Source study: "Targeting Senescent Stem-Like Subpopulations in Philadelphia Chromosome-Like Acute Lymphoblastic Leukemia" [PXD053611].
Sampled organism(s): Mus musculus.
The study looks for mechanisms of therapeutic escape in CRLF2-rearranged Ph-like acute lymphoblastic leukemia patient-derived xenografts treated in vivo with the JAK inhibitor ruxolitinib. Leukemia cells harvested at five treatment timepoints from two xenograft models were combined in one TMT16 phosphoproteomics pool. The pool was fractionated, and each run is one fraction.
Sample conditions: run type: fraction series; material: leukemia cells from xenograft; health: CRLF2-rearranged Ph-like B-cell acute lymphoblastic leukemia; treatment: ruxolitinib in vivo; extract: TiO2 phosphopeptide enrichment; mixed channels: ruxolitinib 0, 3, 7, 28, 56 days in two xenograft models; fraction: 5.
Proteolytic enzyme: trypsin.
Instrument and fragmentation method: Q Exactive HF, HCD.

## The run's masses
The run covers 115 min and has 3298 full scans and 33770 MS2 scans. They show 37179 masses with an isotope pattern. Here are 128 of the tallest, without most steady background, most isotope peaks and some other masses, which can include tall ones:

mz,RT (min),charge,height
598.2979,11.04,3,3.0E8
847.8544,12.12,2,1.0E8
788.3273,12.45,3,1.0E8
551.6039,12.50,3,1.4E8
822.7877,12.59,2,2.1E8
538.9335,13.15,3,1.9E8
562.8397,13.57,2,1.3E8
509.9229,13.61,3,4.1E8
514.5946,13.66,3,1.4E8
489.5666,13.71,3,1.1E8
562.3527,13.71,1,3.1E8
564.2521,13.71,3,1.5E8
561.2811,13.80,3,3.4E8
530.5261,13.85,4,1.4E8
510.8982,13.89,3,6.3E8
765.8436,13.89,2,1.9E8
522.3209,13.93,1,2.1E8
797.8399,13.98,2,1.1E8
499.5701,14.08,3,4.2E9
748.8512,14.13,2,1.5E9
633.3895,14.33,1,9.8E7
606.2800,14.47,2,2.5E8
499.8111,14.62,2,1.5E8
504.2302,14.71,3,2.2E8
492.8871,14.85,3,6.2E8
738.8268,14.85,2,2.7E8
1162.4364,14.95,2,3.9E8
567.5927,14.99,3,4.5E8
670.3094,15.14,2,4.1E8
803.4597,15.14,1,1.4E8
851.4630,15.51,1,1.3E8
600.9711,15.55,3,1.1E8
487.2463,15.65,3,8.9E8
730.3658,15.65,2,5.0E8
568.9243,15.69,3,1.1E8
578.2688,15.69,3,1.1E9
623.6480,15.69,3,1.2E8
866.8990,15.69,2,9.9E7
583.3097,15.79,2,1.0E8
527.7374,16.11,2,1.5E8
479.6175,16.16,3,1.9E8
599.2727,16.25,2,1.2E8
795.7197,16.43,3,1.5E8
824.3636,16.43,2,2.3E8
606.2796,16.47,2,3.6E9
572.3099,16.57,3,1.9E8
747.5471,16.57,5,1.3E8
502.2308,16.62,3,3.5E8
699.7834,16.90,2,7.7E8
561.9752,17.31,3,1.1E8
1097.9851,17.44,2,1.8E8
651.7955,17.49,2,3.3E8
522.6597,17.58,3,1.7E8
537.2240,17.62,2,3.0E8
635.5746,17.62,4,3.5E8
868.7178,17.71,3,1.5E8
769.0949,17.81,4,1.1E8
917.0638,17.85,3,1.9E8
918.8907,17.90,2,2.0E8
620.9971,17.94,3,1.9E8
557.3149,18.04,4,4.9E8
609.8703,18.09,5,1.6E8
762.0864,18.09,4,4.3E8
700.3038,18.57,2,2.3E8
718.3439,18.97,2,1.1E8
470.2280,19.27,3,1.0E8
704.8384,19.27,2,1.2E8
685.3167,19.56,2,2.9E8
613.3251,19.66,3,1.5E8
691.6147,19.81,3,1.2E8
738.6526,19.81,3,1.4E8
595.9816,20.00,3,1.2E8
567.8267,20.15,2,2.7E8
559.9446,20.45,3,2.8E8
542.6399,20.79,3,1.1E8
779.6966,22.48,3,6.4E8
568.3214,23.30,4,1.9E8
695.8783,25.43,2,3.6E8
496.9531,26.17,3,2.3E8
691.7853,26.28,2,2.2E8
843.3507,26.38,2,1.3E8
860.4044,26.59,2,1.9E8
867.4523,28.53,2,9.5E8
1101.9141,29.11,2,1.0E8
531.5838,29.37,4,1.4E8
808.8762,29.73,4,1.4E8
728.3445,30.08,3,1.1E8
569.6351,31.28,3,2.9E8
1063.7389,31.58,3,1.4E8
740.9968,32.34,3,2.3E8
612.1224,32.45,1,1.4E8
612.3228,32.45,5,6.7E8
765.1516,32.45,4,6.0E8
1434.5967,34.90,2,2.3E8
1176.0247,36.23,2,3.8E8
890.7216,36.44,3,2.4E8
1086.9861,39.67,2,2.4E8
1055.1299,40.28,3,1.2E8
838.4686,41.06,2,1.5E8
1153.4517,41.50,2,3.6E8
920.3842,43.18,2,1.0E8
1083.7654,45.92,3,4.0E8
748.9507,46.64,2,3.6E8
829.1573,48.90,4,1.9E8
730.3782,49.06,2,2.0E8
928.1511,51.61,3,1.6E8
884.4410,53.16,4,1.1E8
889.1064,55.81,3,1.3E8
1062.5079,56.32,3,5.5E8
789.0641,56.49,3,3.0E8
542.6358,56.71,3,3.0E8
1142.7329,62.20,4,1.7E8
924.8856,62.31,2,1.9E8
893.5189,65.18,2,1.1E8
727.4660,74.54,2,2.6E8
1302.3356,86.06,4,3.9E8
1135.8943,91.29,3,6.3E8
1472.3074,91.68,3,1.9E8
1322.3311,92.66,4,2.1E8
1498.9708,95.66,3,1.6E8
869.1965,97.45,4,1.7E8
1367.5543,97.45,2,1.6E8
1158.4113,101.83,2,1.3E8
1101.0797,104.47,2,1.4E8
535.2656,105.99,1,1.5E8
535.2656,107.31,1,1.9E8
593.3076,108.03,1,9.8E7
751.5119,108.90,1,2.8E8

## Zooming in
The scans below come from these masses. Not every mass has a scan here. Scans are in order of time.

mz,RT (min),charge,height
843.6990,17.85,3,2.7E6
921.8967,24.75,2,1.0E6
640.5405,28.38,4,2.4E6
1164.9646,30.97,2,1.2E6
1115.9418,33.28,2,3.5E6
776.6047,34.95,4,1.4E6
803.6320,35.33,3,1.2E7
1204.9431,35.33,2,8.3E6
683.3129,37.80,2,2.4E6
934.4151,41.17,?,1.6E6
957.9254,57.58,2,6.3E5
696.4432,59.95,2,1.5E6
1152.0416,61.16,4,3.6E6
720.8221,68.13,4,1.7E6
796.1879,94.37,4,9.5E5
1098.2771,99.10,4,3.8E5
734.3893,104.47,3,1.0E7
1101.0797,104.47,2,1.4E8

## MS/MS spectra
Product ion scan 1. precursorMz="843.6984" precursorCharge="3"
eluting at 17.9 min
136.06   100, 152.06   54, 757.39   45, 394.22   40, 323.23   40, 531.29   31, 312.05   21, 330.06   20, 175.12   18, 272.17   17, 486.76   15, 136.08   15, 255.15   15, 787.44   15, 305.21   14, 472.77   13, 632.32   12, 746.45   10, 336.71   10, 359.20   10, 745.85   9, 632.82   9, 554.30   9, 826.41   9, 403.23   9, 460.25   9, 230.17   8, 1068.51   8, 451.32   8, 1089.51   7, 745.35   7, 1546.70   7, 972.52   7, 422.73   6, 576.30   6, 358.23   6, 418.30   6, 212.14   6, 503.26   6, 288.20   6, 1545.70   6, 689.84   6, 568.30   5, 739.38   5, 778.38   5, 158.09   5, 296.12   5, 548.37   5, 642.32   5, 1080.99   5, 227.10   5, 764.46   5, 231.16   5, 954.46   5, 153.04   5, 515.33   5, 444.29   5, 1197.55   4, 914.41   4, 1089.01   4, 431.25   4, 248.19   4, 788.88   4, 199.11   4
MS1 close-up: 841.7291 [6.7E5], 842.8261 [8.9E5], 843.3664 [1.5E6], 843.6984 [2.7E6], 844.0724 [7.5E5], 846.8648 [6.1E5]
Identified fragments: 175.12 -> y1, 272.17 -> y2, 359.20 -> y3, 460.25 -> y4, 531.29 -> y5, 757.39 -> y7, 231.16 -> b1++, 158.09 -> y1-NH3, 255.15 -> y2-NH3, 642.32 -> y6-H2O, 739.38 -> y7-H2O, 826.41 -> y8-H3PO4, 954.46 -> y9-H3PO4, 1068.51 -> y10-H3PO4, 1197.55 -> y11-H3PO4, 1545.70 -> y14-H3PO4, 515.33 -> b2-NH3, 336.71 -> b4-H3PO4++, 787.44 -> b5-H3PO4, 394.22 -> b5-H3PO4++, 422.73 -> b6-H3PO4++, 972.52 -> b7-H3PO4, 486.76 -> b7-H3PO4++, 568.30 -> b8-H3PO4++, 632.82 -> b9-H3PO4++, 689.84 -> b10-H3PO4++, 199.11 -> internal PE-CO, 227.10 -> internal PE, 136.08 -> imm. Y, 305.21 -> tag ion, 1546.70 -> y14-H3PO4 13C
Candidate sequences:
* [+304.2071]-RAAS[+79.9663]DGQYENQS[+79.9663]PEATSPR via the M+1 peak, near certain

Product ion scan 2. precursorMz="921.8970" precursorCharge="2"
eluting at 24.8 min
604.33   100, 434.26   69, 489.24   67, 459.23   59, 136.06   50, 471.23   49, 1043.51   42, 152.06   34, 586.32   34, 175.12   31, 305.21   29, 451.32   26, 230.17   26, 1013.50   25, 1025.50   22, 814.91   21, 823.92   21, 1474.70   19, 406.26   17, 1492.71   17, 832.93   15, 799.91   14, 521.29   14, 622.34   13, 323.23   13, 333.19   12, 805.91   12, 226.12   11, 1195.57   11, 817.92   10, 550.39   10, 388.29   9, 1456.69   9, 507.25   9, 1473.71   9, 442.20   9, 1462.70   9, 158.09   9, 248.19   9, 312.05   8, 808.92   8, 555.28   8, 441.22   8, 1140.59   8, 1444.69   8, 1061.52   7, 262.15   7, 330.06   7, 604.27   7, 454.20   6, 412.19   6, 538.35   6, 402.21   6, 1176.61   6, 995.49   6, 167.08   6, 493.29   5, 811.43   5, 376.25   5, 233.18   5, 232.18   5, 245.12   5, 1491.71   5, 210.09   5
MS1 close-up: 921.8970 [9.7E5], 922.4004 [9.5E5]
Identified fragments: 175.12 -> y1, 262.15 -> y2, 333.19 -> y3, 434.26 -> b1, 521.29 -> b2, 158.09 -> y1-NH3, 245.12 -> y2-NH3, 402.21 -> y4-H3PO4, 489.24 -> y5-H3PO4, 604.27 -> y6-H3PO4, 1043.51 -> y10-H3PO4, 604.33 -> b3-H3PO4, 406.26 -> a1, 493.29 -> a2, 555.28 -> internal PQTLD, 305.21 -> tag ion
Candidate sequences:
* [+304.2071]-EST[+79.9663]PQTLDSS[+79.9663]ASR, likely
* [+304.2071]-ESTPQT[+79.9663]LDSS[+79.9663]ASR, long shot
* [+304.2071]-EST[+79.9663]PQT[+79.9663]LDSSASR, long shot
Localization is not certain.

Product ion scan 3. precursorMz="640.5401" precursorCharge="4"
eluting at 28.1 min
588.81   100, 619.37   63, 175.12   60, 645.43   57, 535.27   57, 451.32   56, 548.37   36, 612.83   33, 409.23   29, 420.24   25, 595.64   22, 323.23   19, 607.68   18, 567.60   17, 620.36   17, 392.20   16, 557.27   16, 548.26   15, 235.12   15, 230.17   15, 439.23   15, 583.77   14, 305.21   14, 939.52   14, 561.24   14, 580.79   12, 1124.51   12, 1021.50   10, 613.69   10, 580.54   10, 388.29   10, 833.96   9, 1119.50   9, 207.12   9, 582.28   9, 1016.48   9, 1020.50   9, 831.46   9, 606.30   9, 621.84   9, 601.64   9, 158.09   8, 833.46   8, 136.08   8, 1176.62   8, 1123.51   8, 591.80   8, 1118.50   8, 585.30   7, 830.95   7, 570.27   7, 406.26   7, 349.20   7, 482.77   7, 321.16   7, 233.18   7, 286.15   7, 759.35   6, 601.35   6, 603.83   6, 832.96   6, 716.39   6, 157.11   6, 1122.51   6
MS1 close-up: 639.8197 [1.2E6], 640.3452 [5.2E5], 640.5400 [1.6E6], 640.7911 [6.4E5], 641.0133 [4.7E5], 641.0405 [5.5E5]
Identified fragments: 175.12 -> y1, 409.23 -> y3, 619.37 -> y5, 420.24 -> b1, 535.27 -> b2, 157.11 -> y1-H2O, 158.09 -> y1-NH3, 392.20 -> y3-NH3, 939.52 -> y9-H3PO4, 612.83 -> y11-H3PO4++, 570.27 -> b7-H3PO4++, 136.08 -> imm. Y, 305.21 -> tag ion
Candidate sequences:
* [+304.2071]-DDTS[+79.9663]RYDERPGPS[+79.9663]PLPHR, toss-up
* [+304.2071]-DDT[+79.9663]SRYDERPGPS[+79.9663]PLPHR, long shot
* [+304.2071]-DDTSRY[+79.9663]DERPGPS[+79.9663]PLPHR, long shot
Localization is not certain.

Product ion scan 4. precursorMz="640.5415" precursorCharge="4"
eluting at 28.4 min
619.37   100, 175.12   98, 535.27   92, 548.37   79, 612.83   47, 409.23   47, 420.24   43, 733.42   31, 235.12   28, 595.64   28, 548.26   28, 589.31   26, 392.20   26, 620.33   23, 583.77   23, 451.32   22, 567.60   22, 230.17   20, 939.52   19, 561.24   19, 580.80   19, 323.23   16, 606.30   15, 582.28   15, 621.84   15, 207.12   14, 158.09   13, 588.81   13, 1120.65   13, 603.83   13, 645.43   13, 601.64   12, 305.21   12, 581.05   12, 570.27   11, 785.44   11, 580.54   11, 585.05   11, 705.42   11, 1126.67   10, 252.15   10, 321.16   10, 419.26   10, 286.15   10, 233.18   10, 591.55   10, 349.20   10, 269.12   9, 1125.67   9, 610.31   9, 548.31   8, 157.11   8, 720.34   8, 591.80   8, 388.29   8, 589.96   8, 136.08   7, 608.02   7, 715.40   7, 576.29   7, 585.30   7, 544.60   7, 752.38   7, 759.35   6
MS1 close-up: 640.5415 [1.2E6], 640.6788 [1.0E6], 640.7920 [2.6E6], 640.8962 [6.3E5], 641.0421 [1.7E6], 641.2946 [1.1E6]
Identified fragments: 175.12 -> y1, 409.23 -> y3, 619.37 -> y5, 420.24 -> b1, 535.27 -> b2, 157.11 -> y1-H2O, 158.09 -> y1-NH3, 392.20 -> y3-NH3, 785.44 -> y7-H3PO4, 939.52 -> y9-H3PO4, 548.31 -> y10-H3PO4++, 612.83 -> y11-H3PO4++, 570.27 -> b7-H3PO4++, 207.12 -> internal PH-CO, 235.12 -> internal PH, 286.15 -> internal ER, 136.08 -> imm. Y, 305.21 -> tag ion
Candidate sequences:
* [+304.2071]-DDTS[+79.9663]RYDERPGPS[+79.9663]PLPHR, likely
* [+304.2071]-DDT[+79.9663]SRYDERPGPS[+79.9663]PLPHR, long shot
* [+304.2071]-DDTSRY[+79.9663]DERPGPS[+79.9663]PLPHR, long shot
Localization is not certain.

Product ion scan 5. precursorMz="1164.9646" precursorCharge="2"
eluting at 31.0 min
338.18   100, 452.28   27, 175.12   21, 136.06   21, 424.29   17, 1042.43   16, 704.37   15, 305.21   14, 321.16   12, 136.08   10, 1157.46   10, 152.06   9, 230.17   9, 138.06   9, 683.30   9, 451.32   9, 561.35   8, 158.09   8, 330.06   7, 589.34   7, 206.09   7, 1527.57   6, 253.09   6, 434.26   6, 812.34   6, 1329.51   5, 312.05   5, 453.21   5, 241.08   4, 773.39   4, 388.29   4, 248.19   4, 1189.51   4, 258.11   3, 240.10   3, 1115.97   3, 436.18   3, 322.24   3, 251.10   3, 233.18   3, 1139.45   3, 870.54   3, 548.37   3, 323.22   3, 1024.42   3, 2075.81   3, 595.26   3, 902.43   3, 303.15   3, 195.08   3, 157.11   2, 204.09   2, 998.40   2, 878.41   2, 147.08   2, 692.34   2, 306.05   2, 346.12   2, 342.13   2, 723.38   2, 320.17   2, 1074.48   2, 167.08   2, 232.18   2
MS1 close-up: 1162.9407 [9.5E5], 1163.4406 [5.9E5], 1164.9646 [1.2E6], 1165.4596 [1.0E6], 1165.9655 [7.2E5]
Identified fragments: 175.12 -> y1, 338.18 -> y2, 453.21 -> y3, 683.30 -> y5, 812.34 -> y6, 1042.43 -> y8, 1157.46 -> y9, 1329.51 -> y11, 452.28 -> b1, 589.34 -> b2, 704.37 -> b3, 157.11 -> y1-H2O, 158.09 -> y1-NH3, 320.17 -> y2-H2O, 321.16 -> y2-NH3, 436.18 -> y3-NH3, 1024.42 -> y8-H2O, 1139.45 -> y9-H2O, 1527.57 -> y13-H3PO4, 773.39 -> b4-H3PO4, 902.43 -> b5-H3PO4, 1074.48 -> b7-H3PO4, 1189.51 -> b8-H3PO4, 595.26 -> b8-H3PO4++, 424.29 -> a1, 561.35 -> a2, 1115.97 -> precursor-H3PO4++, 253.09 -> internal HD, 346.12 -> internal DTE, 136.08 -> imm. Y, 305.21 -> tag ion
Candidate sequences:
* [+304.2071]-FHDS[+79.9663]EGDDTEETEDYR, near certain

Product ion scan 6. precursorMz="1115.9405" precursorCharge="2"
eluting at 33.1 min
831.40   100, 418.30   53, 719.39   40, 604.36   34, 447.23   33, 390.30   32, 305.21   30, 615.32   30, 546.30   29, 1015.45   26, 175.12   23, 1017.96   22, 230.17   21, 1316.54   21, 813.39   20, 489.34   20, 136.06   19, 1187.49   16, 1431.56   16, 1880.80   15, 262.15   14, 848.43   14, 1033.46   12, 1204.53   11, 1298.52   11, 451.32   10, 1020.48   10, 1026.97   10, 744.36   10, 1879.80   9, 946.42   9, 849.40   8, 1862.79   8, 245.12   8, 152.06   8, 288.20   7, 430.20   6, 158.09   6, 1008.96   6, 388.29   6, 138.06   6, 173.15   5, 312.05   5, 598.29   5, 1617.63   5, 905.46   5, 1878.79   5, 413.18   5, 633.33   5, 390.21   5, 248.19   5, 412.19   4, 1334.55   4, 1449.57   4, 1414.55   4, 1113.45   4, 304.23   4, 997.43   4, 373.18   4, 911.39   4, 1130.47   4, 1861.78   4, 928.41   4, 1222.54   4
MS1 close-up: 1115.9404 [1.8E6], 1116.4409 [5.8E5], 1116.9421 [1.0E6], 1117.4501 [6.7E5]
Identified fragments: 175.12 -> y1, 262.15 -> y2, 390.21 -> y3, 447.23 -> y4, 546.30 -> y5, 418.30 -> b1, 489.34 -> b2, 604.36 -> b3, 719.39 -> b4, 848.43 -> b5, 905.46 -> b6, 1020.48 -> b7, 158.09 -> y1-NH3, 245.12 -> y2-NH3, 373.18 -> y3-NH3, 430.20 -> y4-NH3, 615.32 -> y6-H3PO4, 744.36 -> y7-H3PO4, 831.40 -> y8-H3PO4, 946.42 -> y9-H3PO4, 1204.53 -> b9-H3PO4, 390.30 -> a1, 305.21 -> tag ion
Candidate sequences:
* [+304.2071]-LADDEGDS[+79.9663]DSES[+79.9663]VGQSR, likely
* [+304.2071]-LADDEGDS[+79.9663]DS[+79.9663]ESVGQSR, long shot
Localization is not certain.

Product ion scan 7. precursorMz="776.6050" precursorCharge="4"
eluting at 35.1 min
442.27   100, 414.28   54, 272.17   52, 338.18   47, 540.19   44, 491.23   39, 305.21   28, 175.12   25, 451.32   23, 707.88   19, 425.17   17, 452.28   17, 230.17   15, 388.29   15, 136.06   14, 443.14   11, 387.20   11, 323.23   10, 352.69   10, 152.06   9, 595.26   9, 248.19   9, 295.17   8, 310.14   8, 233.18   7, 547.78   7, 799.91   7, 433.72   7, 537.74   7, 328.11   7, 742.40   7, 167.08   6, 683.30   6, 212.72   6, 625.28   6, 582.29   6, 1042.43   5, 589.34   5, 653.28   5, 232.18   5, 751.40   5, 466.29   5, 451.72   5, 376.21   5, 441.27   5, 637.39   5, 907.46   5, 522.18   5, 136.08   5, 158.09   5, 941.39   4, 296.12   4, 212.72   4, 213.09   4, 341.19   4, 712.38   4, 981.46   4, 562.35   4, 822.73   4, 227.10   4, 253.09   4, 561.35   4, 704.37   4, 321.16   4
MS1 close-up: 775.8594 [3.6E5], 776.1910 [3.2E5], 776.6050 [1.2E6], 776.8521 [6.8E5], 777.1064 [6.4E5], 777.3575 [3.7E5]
Identified fragments: 175.12 -> y1, 272.17 -> y2, 442.27 -> b1, 751.40 -> b4, 376.21 -> b4++, 433.72 -> b5++, 981.46 -> b6, 491.23 -> b6++, 547.78 -> b7++, 158.09 -> y1-NH3, 341.19 -> y3-H3PO4, 466.29 -> y6-H3PO4++, 707.88 -> y10-H3PO4++, 582.29 -> b8-H3PO4++, 414.28 -> a1, 213.09 -> internal PD, 227.10 -> internal PE, 310.14 -> internal PPD, 328.11 -> internal PDD, 425.17 -> internal PPDD, 443.14 -> internal PDDD, 540.19 -> internal PPDDD, 653.28 -> internal PPDDDL, 305.21 -> tag ion
Candidate sequences:
* [+304.2071]-HPPDDDLS[+79.9663]QDSPEQEASK[+304.2071]S[+79.9663]PR, toss-up
* [+304.2071]-HPPDDDLSQDS[+79.9663]PEQEASK[+304.2071]S[+79.9663]PR, toss-up
Localization is not certain.

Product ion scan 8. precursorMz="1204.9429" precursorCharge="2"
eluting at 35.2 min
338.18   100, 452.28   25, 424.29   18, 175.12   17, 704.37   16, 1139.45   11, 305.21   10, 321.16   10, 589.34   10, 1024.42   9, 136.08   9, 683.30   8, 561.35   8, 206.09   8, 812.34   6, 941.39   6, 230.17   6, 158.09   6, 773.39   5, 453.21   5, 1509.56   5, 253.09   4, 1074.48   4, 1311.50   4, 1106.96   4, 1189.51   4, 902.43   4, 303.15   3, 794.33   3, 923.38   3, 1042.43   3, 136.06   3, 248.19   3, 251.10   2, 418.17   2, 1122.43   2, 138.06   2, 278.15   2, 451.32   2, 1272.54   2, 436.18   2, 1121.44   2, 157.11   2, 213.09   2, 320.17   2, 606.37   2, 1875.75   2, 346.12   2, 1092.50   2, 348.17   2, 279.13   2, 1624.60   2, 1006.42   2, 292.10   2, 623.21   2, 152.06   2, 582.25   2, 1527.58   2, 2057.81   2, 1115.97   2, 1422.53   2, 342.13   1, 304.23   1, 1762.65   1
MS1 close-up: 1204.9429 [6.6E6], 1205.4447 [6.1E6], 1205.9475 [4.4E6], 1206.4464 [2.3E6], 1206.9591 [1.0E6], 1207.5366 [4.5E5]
Relative to scan 5, this peptide measures about 79.96 Da heavier. Shared peaks include that scan's b1, b2, b3, y1, y2, y3, y5 and y6.
Identified fragments: 175.12 -> y1, 338.18 -> y2, 453.21 -> y3, 582.25 -> y4, 683.30 -> y5, 812.34 -> y6, 941.39 -> y7, 452.28 -> b1, 589.34 -> b2, 704.37 -> b3, 157.11 -> y1-H2O, 158.09 -> y1-NH3, 320.17 -> y2-H2O, 321.16 -> y2-NH3, 436.18 -> y3-NH3, 794.33 -> y6-H2O, 923.38 -> y7-H2O, 1024.42 -> y8-H3PO4, 1139.45 -> y9-H3PO4, 1311.50 -> y11-H3PO4, 773.39 -> b4-H3PO4, 902.43 -> b5-H3PO4, 1074.48 -> b7-H3PO4, 1189.51 -> b8-H3PO4, 424.29 -> a1, 561.35 -> a2, 253.09 -> internal HD, 346.12 -> internal TED, 136.08 -> imm. Y, 305.21 -> tag ion
Candidate sequences:
* [+304.2071]-FHDS[+79.9663]EGDDT[+79.9663]EETEDYR, near certain

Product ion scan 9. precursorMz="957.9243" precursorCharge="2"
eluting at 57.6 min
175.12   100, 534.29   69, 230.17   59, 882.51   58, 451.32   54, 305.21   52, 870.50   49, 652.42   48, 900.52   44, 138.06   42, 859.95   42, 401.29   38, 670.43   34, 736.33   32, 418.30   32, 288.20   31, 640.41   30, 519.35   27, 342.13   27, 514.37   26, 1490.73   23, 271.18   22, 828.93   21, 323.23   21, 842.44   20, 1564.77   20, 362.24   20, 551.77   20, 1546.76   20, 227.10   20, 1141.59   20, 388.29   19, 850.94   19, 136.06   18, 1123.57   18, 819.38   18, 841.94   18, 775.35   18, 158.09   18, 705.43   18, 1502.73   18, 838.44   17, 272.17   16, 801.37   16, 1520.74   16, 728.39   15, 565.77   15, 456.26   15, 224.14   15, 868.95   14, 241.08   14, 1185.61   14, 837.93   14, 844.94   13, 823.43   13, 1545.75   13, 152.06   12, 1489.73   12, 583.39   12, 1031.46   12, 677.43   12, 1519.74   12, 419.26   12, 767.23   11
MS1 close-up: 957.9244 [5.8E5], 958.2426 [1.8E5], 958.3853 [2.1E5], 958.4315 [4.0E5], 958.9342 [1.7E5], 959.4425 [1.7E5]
Identified fragments: 175.12 -> y1, 288.20 -> y2, 401.29 -> y3, 514.37 -> y4, 362.24 -> b1, 419.26 -> b2, 534.29 -> b3, 158.09 -> y1-NH3, 271.18 -> y2-NH3, 583.39 -> y5-H3PO4, 670.43 -> y6-H3PO4, 900.52 -> y8-H3PO4, 819.38 -> b6-H3PO4, 305.21 -> tag ion
Candidate sequences:
* [+304.2071]-GGDTS[+79.9663]DTESS[+79.9663]IIIR, toss-up
* [+304.2071]-GGDT[+79.9663]SDTESS[+79.9663]IIIR, toss-up
* [+304.2071]-GGDTS[+79.9663]DTES[+79.9663]SIIIR, long shot
* [+304.2071]-GGDT[+79.9663]SDTES[+79.9663]SIIIR, long shot
Localization is not certain.

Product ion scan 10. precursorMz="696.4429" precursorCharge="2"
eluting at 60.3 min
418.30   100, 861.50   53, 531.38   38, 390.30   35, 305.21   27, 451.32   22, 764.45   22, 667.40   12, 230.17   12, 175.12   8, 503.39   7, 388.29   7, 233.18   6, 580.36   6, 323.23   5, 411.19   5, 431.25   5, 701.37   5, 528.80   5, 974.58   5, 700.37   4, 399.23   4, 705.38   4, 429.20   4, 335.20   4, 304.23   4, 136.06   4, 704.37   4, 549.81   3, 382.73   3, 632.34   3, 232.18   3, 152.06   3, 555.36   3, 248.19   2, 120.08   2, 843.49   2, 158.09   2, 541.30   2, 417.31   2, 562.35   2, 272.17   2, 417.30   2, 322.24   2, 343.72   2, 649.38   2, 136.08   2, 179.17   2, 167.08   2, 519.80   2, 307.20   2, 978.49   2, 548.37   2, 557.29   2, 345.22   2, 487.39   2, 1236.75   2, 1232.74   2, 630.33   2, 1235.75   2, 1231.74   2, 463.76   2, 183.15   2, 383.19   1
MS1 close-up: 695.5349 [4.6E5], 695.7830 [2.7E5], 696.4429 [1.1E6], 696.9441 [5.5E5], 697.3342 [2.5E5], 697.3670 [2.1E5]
Identified fragments: 451.32 -> y1, 580.36 -> y2, 667.40 -> y3, 764.45 -> y4, 382.73 -> y4++, 861.50 -> y5, 431.25 -> y5++, 974.58 -> y6, 418.30 -> b1, 531.38 -> b2, 562.35 -> y2-H2O, 649.38 -> y3-H2O, 843.49 -> y5-H2O, 390.30 -> a1, 503.39 -> a2, 411.19 -> internal PPSE, 305.21 -> tag ion
Candidate sequences:
* [+304.2071]-LLPPSEK[+304.2071], near certain

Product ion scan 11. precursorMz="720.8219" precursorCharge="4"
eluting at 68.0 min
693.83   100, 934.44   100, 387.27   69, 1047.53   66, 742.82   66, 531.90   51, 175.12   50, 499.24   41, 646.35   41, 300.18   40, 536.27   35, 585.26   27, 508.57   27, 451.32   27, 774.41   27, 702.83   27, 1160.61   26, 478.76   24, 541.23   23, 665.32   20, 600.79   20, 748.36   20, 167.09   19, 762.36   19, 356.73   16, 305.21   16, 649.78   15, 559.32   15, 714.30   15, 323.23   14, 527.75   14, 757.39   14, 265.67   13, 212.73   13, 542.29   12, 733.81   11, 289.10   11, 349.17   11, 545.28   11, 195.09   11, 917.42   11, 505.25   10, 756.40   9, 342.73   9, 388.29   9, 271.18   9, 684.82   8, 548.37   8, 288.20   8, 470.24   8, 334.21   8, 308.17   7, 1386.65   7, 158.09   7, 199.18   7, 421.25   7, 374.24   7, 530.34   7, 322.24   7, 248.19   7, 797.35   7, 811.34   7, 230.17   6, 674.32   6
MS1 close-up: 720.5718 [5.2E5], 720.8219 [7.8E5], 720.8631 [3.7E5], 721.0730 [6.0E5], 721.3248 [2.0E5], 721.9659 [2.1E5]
Identified fragments: 175.12 -> y1, 288.20 -> y2, 387.27 -> y3, 559.32 -> y5, 646.35 -> y6, 774.41 -> y7, 934.44 -> y8, 1047.53 -> y9, 1160.61 -> y10, 158.09 -> y1-NH3, 271.18 -> y2-NH3, 542.29 -> y5-NH3, 756.40 -> y7-H2O, 757.39 -> y7-NH3, 917.42 -> y8-NH3, 530.34 -> b2-H3PO4, 265.67 -> b2-H3PO4++, 349.17 -> b3-H3PO4++, 470.24 -> b5-H3PO4++, 527.75 -> b6-H3PO4++, 585.26 -> b7-H3PO4++, 649.78 -> b8-H3PO4++, 714.30 -> b9-H3PO4++, 742.82 -> b10-H3PO4++, 811.34 -> b11-H3PO4++, 167.09 -> internal GH-CO, 195.09 -> internal GH, 289.10 -> internal C[+57.0215]Q, 308.17 -> internal GHL, 305.21 -> tag ion
Candidate sequences:
* [+304.2071]-S[+79.9663]RS[+79.9663]IEDDEEGHLIC[+57.0215]QSGDVLR via the M+1 peak, near certain

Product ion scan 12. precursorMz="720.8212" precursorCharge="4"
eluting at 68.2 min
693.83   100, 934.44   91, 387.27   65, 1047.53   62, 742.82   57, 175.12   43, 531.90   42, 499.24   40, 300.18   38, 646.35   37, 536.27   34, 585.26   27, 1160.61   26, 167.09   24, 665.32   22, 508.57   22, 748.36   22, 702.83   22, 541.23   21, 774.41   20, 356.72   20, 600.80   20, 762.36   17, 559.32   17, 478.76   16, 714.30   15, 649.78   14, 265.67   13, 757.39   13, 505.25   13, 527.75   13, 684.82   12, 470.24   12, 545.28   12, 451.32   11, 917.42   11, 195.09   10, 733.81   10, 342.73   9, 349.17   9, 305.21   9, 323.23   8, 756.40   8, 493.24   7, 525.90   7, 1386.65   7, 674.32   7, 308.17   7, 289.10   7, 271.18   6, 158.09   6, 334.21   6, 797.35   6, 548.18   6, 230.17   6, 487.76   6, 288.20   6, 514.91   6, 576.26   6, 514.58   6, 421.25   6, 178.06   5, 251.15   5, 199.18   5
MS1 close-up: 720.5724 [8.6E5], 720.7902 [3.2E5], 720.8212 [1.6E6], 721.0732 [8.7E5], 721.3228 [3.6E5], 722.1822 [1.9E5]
Identified fragments: 175.12 -> y1, 288.20 -> y2, 387.27 -> y3, 559.32 -> y5, 646.35 -> y6, 774.41 -> y7, 934.44 -> y8, 1047.53 -> y9, 1160.61 -> y10, 158.09 -> y1-NH3, 271.18 -> y2-NH3, 756.40 -> y7-H2O, 757.39 -> y7-NH3, 917.42 -> y8-NH3, 265.67 -> b2-H3PO4++, 349.17 -> b3-H3PO4++, 470.24 -> b5-H3PO4++, 527.75 -> b6-H3PO4++, 585.26 -> b7-H3PO4++, 649.78 -> b8-H3PO4++, 714.30 -> b9-H3PO4++, 742.82 -> b10-H3PO4++, 167.09 -> internal GH-CO, 195.09 -> internal GH, 251.15 -> internal HL, 289.10 -> internal C[+57.0215]Q, 308.17 -> internal GHL, 305.21 -> tag ion
Candidate sequences:
* [+304.2071]-S[+79.9663]RS[+79.9663]IEDDEEGHLIC[+57.0215]QSGDVLR via the M+1 peak, near certain

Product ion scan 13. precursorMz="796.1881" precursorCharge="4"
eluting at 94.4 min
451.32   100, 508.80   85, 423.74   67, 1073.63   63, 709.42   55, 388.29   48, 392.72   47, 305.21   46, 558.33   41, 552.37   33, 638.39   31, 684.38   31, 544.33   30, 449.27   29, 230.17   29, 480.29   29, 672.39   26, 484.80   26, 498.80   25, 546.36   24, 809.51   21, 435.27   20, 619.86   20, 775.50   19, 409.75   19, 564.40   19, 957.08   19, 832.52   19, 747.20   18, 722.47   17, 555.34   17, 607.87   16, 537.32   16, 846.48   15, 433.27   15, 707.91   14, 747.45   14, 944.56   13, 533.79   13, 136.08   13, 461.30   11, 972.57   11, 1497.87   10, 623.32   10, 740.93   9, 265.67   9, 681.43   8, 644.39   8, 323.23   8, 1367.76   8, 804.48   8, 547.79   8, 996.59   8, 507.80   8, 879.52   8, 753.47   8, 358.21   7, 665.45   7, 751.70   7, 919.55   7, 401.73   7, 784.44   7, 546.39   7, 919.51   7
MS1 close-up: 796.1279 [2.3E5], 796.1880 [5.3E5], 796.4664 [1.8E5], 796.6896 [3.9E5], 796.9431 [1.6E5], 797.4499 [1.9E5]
Identified fragments: 451.32 -> y1, 564.40 -> y2, 775.50 -> y4, 832.52 -> y5, 919.55 -> y6, 1073.63 -> y8, 537.32 -> y8++, 753.47 -> y9++, 546.39 -> y2-H2O, 265.67 -> b2-H3PO4++, 358.21 -> b4-H3PO4++, 547.79 -> b7-H3PO4++, 804.48 -> internal EELK[+304.2071], 305.21 -> tag ion
Candidate sequences:
* [+304.2071]-S[+79.9663]RQGS[+79.9663]LVLEELK[+304.2071]PGSGPNLK[+304.2071], near certain

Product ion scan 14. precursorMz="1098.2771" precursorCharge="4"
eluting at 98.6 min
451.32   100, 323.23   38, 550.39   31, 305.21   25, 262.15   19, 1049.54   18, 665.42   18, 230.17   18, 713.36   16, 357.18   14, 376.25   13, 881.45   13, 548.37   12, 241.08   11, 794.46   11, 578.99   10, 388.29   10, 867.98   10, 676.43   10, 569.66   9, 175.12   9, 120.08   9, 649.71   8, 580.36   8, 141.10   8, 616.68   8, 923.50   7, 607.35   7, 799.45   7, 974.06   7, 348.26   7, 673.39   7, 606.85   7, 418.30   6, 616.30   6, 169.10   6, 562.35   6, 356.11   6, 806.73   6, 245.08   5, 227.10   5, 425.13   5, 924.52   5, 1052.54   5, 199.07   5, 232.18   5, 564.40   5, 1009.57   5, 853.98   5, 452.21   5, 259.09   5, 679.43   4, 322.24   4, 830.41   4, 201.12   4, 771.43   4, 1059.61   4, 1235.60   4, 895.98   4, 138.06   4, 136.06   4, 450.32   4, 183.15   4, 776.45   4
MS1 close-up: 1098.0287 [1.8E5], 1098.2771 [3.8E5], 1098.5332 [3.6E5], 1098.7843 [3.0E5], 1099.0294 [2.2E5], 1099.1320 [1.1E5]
Identified fragments: no assignments
Candidate sequences: none found

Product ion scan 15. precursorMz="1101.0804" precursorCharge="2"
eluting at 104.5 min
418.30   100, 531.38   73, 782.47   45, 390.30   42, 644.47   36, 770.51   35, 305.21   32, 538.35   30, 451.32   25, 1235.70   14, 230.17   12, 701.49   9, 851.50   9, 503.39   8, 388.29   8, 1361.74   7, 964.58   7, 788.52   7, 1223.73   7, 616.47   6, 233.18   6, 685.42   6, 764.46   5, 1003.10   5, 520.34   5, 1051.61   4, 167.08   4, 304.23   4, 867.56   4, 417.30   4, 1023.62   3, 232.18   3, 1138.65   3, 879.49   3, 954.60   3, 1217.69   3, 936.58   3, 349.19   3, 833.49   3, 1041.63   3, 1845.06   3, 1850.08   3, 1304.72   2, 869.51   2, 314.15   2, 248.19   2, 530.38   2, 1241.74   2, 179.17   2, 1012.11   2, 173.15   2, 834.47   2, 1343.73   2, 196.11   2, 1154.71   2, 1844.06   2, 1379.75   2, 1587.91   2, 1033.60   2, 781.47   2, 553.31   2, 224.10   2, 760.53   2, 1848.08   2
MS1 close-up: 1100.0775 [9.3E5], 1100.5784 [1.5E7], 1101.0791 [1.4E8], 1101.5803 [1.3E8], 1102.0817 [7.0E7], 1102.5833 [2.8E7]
Identified fragments: 451.32 -> y1, 538.35 -> y2, 685.42 -> y3, 782.47 -> y4, 418.30 -> b1, 531.38 -> b2, 644.47 -> b3, 701.49 -> b4, 520.34 -> y2-H2O, 764.46 -> y4-H2O, 851.50 -> y5-H3PO4, 964.58 -> y6-H3PO4, 1051.61 -> y7-H3PO4, 1138.65 -> y8-H3PO4, 1235.70 -> y9-H3PO4, 770.51 -> b5-H3PO4, 867.56 -> b6-H3PO4, 954.60 -> b7-H3PO4, 1041.63 -> b8-H3PO4, 1154.71 -> b9-H3PO4, 390.30 -> a1, 503.39 -> a2, 616.47 -> a3, 305.21 -> tag ion
Candidate sequences:
* [+304.2071]-LLLGS[+79.9663]PSSLS[+79.9663]PFSK[+304.2071], near certain

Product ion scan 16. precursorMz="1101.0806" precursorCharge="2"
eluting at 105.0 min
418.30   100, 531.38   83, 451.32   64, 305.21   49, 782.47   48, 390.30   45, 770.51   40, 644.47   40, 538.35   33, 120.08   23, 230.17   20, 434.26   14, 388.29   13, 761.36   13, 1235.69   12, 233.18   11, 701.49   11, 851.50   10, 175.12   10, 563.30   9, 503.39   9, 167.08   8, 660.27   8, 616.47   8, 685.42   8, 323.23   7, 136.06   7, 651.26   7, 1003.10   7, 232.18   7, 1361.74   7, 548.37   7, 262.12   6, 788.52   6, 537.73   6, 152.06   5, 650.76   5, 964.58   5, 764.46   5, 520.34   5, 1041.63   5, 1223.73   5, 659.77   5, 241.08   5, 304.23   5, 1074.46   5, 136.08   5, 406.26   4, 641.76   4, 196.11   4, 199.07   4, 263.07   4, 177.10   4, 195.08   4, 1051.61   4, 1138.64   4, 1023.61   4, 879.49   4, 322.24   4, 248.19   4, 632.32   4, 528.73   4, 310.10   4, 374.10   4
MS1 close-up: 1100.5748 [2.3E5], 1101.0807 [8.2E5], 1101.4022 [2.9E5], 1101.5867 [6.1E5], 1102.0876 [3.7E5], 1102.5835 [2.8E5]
Same precursor as scan 15. Recurring here: that scan's b1, b2, b3, b4, y1, y2, y3 and y4.
Identified fragments: 451.32 -> y1, 538.35 -> y2, 685.42 -> y3, 782.47 -> y4, 418.30 -> b1, 531.38 -> b2, 644.47 -> b3, 701.49 -> b4, 520.34 -> y2-H2O, 764.46 -> y4-H2O, 851.50 -> y5-H3PO4, 964.58 -> y6-H3PO4, 1051.61 -> y7-H3PO4, 1138.64 -> y8-H3PO4, 1235.69 -> y9-H3PO4, 770.51 -> b5-H3PO4, 1041.63 -> b8-H3PO4, 390.30 -> a1, 503.39 -> a2, 616.47 -> a3, 120.08 -> imm. F, 305.21 -> tag ion
Candidate sequences:
* [+304.2071]-LLLGS[+79.9663]PSSLS[+79.9663]PFSK[+304.2071], near certain

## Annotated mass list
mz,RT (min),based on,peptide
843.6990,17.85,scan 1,[+304.2071]-RAAS[+79.9663]DGQYENQS[+79.9663]PEATSPR via the M+1 peak
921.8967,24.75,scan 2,[+304.2071]-EST[+79.9663]PQTLDSS[+79.9663]ASR (site uncertain)
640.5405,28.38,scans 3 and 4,[+304.2071]-DDTS[+79.9663]RYDERPGPS[+79.9663]PLPHR (site uncertain)
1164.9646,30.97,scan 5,[+304.2071]-FHDS[+79.9663]EGDDTEETEDYR
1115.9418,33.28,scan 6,[+304.2071]-LADDEGDS[+79.9663]DSES[+79.9663]VGQSR (site uncertain)
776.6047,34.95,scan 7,[+304.2071]-HPPDDDLS[+79.9663]QDSPEQEASK[+304.2071]S[+79.9663]PR (site uncertain)
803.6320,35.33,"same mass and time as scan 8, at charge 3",[+304.2071]-FHDS[+79.9663]EGDDT[+79.9663]EETEDYR
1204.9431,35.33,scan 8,[+304.2071]-FHDS[+79.9663]EGDDT[+79.9663]EETEDYR
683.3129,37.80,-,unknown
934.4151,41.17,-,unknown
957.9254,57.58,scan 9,[+304.2071]-GGDTS[+79.9663]DTESS[+79.9663]IIIR (site uncertain)
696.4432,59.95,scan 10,[+304.2071]-LLPPSEK[+304.2071]
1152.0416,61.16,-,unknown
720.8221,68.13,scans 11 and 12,[+304.2071]-S[+79.9663]RS[+79.9663]IEDDEEGHLIC[+57.0215]QSGDVLR via the M+1 peak
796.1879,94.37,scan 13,[+304.2071]-S[+79.9663]RQGS[+79.9663]LVLEELK[+304.2071]PGSGPNLK[+304.2071]
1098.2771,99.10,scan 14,unknown
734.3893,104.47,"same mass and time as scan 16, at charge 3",[+304.2071]-LLLGS[+79.9663]PSSLS[+79.9663]PFSK[+304.2071]
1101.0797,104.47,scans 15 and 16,[+304.2071]-LLLGS[+79.9663]PSSLS[+79.9663]PFSK[+304.2071]